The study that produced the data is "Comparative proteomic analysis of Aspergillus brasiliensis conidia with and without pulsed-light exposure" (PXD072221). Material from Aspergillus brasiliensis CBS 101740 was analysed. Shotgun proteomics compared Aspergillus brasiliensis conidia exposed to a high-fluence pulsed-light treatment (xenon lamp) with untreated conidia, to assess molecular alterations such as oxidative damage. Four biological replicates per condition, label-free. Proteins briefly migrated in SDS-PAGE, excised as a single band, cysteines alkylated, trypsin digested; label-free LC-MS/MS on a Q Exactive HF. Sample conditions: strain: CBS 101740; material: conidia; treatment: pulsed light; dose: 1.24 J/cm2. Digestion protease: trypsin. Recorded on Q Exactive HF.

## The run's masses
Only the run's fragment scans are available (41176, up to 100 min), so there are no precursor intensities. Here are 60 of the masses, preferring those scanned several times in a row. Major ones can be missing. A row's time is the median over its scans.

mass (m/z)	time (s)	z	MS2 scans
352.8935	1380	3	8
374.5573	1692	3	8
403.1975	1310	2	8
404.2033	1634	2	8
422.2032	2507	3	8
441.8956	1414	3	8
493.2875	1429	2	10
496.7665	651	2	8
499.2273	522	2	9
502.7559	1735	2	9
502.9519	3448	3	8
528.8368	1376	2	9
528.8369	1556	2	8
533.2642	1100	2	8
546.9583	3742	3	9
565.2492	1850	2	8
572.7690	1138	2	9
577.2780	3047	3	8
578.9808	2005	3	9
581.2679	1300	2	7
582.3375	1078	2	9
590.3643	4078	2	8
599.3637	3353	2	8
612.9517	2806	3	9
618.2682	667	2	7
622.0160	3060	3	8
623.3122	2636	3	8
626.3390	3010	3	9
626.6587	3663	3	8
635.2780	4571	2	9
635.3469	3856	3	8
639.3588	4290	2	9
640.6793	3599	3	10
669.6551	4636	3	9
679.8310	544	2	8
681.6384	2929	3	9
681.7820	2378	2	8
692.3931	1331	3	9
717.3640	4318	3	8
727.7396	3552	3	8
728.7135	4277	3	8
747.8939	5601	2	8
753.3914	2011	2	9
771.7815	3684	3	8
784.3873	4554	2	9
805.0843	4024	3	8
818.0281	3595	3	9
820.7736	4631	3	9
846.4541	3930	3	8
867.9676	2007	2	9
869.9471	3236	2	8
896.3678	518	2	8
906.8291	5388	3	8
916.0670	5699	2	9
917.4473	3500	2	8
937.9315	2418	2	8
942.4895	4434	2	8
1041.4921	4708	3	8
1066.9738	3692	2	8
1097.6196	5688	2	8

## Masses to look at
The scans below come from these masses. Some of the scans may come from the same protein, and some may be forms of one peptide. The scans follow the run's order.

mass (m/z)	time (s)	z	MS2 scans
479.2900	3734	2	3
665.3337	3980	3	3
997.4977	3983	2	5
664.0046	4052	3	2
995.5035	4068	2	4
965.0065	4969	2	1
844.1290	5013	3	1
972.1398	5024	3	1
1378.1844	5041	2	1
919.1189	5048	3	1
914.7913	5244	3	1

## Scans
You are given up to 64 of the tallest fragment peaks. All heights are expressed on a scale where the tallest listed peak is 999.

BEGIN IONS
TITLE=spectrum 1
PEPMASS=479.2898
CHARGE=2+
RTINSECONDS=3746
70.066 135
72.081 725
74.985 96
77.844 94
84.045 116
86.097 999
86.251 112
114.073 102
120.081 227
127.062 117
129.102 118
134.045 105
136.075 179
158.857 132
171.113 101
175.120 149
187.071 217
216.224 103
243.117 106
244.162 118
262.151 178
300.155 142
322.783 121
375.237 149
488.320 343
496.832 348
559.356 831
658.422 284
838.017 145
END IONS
Ranked matches:
1. EGLVALLSR, probability 99%
Peak identities: 72.08: imm(V), 84.05: imm(E-H2O), 86.10: imm(L/I), 171.11: int(GL), 175.12: y1, 187.07: b2, 262.15: y2, 300.16: b3, 375.24: y3, 488.32: y4, 559.36: y5, 658.42: y6

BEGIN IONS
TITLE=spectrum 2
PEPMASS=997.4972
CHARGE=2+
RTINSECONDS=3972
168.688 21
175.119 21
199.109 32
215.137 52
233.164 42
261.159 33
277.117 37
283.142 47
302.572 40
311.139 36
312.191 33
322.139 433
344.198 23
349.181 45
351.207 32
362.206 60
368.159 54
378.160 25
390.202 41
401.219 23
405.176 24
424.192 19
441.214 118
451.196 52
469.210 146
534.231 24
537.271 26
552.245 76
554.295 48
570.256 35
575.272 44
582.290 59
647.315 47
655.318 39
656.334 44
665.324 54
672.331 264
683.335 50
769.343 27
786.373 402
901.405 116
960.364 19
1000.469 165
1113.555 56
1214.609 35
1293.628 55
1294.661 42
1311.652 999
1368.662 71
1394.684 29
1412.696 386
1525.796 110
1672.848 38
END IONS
Ranked matches:
1. TGYFITPTIVDNPPESSR, probability 99%
Peak identities: 175.12: y1, 199.11: int(TP), 215.14: int(IT), 233.16: int(FI-CO), 261.16: int(FI), 283.14: int(YF-CO), 311.14: int(YF), 312.19: int(ITP), 322.14: b3, 344.20: int(FIT-H2O), 349.18: y3, 362.21: int(FIT), 368.16: int(GYF), 441.21: a4, 451.20: b4-H2O, 469.21: b4, 554.30: a5, 575.27: y5, 582.29: b5, 647.32: y12-H2O++, 656.33: y12++, 665.32: b6-H2O, 672.33: y6, 683.34: b6, 769.34: y7-NH3, 786.37: y7, 901.41: y8, 1000.47: y9, 1113.56: y10, 1214.61: y11, 1293.63: y12-H2O, 1311.65: y12, 1394.68: y13-H2O, 1412.70: y13, 1525.80: y14, 1672.85: y15

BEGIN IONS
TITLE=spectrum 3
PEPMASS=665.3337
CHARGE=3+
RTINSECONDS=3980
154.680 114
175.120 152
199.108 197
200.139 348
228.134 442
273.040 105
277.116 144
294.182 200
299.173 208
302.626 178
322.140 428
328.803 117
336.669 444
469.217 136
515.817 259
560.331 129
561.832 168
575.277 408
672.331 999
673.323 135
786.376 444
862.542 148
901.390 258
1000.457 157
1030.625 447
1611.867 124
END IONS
The same neutral mass as scan 2, at another charge and at about the same time. The peaks in common include that scan's b3, b4, y1, y5, y6, y7, y8 and y9.
Ranked matches:
1. TGYFITPTIVDNPPESSR, probability 90%
Peak identities: 175.12: y1, 199.11: int(TP), 322.14: b3, 336.67: y6++, 469.22: b4, 575.28: y5, 672.33: y6, 786.38: y7, 901.39: y8, 1000.46: y9

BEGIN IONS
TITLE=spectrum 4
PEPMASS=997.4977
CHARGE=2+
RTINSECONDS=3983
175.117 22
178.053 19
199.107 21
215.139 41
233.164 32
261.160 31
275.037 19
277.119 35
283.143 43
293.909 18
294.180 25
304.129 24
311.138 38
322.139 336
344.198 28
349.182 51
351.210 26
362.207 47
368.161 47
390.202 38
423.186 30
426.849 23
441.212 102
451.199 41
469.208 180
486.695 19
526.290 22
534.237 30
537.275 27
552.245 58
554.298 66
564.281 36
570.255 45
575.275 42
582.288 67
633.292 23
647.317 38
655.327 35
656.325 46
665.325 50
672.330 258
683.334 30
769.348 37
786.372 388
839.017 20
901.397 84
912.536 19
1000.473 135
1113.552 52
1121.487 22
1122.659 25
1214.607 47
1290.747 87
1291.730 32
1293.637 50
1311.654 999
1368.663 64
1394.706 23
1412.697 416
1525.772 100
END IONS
Same precursor as scan 2 and at about the same time. Shared peaks include scan 2's y8, y9, y10, y11, y12, y12++, y13 and y14.
Ranked matches:
1. TGYFITPTIVDNPPESSR, probability 99%
Peak identities: 175.12: y1, 199.11: int(TP), 215.14: int(IT), 233.16: int(FI-CO), 261.16: int(FI), 283.14: int(YF-CO), 304.13: b3-H2O, 311.14: int(YF), 322.14: b3, 344.20: int(FIT-H2O), 349.18: y3, 362.21: int(FIT), 368.16: int(GYF), 441.21: a4, 451.20: b4-H2O, 469.21: b4, 554.30: a5, 564.28: b5-H2O, 575.28: y5, 582.29: b5, 647.32: y12-H2O++, 656.33: y12++, 665.33: b6-H2O, 672.33: y6, 683.33: b6, 769.35: y7-NH3, 786.37: y7, 901.40: y8, 1000.47: y9, 1113.55: y10, 1214.61: y11, 1293.64: y12-H2O, 1311.65: y12, 1394.71: y13-H2O, 1412.70: y13, 1525.77: y14

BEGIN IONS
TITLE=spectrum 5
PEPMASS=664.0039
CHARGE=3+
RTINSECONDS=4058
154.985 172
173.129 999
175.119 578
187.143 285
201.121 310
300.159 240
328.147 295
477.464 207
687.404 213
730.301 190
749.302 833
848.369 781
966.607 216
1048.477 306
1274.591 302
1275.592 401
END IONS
Ranked matches: unassigned

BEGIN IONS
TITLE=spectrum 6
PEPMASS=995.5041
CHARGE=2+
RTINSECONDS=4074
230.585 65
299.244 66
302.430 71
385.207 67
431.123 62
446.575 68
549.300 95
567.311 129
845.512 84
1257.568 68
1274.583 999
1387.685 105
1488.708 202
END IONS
Ranked matches:
1. SLSTITIPETVVND[+14.0157]TDDR, probability 10%
2. SLSTITIPETVVNDTD[+14.0157]DR, probability 10%
3. SLSTITIPETVVNDTDD[+14.0157]R, probability 10%
4. SLSTITIPE[+14.0157]TVVNDTDDR, probability 5%
The site of the modification is ambiguous.
Peak identities, assuming the first: 1257.57: y11-NH3, 1274.58: y11, 1387.69: y12, 1488.71: y13

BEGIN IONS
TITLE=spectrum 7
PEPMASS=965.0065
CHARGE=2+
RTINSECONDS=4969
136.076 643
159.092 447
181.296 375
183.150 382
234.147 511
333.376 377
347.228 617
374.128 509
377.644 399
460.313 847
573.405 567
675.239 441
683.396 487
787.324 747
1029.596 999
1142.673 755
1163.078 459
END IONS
Ranked matches:
1. NSGDWNLLNDQVLLLSK, probability 90%
Peak identities: 159.09: imm(W), 234.15: y2, 347.23: y3, 374.13: b4, 460.31: y4, 573.41: y5, 787.32: b7, 1029.60: y9, 1142.67: y10

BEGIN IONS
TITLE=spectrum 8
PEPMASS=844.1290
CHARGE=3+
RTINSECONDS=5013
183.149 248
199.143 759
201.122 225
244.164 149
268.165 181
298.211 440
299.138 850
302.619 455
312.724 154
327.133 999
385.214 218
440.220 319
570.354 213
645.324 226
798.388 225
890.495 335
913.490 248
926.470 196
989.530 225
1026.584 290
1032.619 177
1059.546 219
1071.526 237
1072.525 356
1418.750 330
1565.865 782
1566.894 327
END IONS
Ranked matches:
1. YYILPDSLPLDTLLIDDTPKPK, probability 90%
Peak identities: 201.12: int(SL), 244.16: y2, 299.14: a2, 327.13: b2, 440.22: b3, 570.35: y5, 913.49: y8, 989.53: y18++, 1026.58: y9, 1565.87: y14

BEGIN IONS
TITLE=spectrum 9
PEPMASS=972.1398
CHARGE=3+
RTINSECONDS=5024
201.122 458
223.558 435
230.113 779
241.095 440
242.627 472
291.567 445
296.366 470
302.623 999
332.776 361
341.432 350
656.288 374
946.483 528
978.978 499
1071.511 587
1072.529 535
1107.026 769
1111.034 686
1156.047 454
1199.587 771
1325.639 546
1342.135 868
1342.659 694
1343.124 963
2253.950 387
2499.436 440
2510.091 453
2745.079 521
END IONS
Ranked matches:
1. TQGDLNAAADILC[+57.0215]ELQVETFGSM[+15.9949]TRR via the M+2 peak, probability 60%
Peak identities: 230.11: b2, 1071.51: y18++, 1107.03: y19++, 1199.59: y10, 1342.14: y24++

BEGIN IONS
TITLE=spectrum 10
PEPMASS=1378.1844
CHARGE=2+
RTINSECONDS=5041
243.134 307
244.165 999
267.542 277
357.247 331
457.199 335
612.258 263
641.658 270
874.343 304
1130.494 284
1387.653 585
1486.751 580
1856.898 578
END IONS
Ranked matches:
1. VTLELGGNDPC[+57.0215]IVC[+57.0215]EDVDIDAIIPK, probability 60%
Peak identities: 243.13: int(LE), 244.17: y2, 357.25: y3, 1387.65: y12, 1486.75: y13, 1856.90: y16

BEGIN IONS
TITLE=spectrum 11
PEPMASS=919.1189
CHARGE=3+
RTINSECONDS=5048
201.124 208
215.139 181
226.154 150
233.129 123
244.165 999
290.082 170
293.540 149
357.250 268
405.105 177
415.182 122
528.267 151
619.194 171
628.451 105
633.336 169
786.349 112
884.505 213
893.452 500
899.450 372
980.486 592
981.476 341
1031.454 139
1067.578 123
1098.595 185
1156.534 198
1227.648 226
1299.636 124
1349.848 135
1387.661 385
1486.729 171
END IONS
Ranked matches:
1. VTLELGGNDPC[+57.0215]IVC[+57.0215]EDVDIDAIIPK, probability 90%
Peak identities: 201.12: b2, 215.14: int(TL), 226.15: y2-H2O, 244.17: y2, 290.08: int(C[+57.0215]E), 357.25: y3, 405.11: int(C[+57.0215]ED), 415.18: int(DIDA), 884.51: y8, 899.45: b9, 1098.60: y10, 1156.53: b11, 1227.65: y11, 1387.66: y12, 1486.73: y13

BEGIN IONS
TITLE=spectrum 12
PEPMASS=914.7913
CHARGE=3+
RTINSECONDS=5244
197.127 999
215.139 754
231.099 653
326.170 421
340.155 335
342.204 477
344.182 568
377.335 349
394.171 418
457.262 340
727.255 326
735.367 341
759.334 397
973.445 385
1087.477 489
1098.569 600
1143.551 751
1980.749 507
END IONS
Ranked matches:
1. LTELLDLTEEETEKYISELVC[+57.0215]SK, probability 90%
Peak identities: 197.13: b2-H2O, 215.14: b2, 231.10: int(TE), 326.17: b3-H2O, 342.20: int(LLD), 344.18: b3, 394.17: y3, 457.26: b4, 735.37: y6, 1098.57: y9, 1143.55: y19++

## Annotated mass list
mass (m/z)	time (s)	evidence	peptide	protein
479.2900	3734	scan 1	EGLVALLSR	aldehyde dehydrogenase (NAD(+)) (A0A1L9UZG1)
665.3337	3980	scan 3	TGYFITPTIVDNPPESSR	aldehyde dehydrogenase (NAD(+)) (A0A1L9UZG1)
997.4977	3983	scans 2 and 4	TGYFITPTIVDNPPESSR	aldehyde dehydrogenase (NAD(+)) (A0A1L9UZG1)
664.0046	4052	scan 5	unassigned	-
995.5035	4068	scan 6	SLSTITIPETVVND[+14.0157]TDDR (only a guess)	aldehyde dehydrogenase (NAD(+)) (A0A1L9UZG1), if the peptide is right
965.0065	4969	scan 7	NSGDWNLLNDQVLLLSK	PCI domain-containing protein (A0A1L9V2S8)
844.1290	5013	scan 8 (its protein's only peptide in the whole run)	YYILPDSLPLDTLLIDDTPKPK	Small nuclear ribonucleoprotein Sm D1 (A0A1L9V1N0) (rests on one peptide)
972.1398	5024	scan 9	TQGDLNAAADILC[+57.0215]ELQVETFGSM[+15.9949]TRR via the M+2 peak (uncertain)	PCI domain-containing protein (A0A1L9V2S8), if the peptide is right
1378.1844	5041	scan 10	VTLELGGNDPC[+57.0215]IVC[+57.0215]EDVDIDAIIPK (uncertain)	aldehyde dehydrogenase (NAD(+)) (A0A1L9UZG1), if the peptide is right
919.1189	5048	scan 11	VTLELGGNDPC[+57.0215]IVC[+57.0215]EDVDIDAIIPK	aldehyde dehydrogenase (NAD(+)) (A0A1L9UZG1)
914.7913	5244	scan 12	LTELLDLTEEETEKYISELVC[+57.0215]SK	PCI domain-containing protein (A0A1L9V2S8)

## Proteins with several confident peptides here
- Scans 1, 2, 3, 4 and 11: 3 peptides of aldehyde dehydrogenase (NAD(+)) (ASPBRDRAFT_50012, A0A1L9UZG1). These scans cover residues 83-91, 242-266 and 354-371 of its 473 residues. Scans 6 and 10 may belong here too.
- Scans 7 and 12: 2 peptides of PCI domain-containing protein (ASPBRDRAFT_114670, A0A1L9V2S8). These scans cover residues 67-83 and 401-423 of its 488 residues. Scan 9 may belong here too.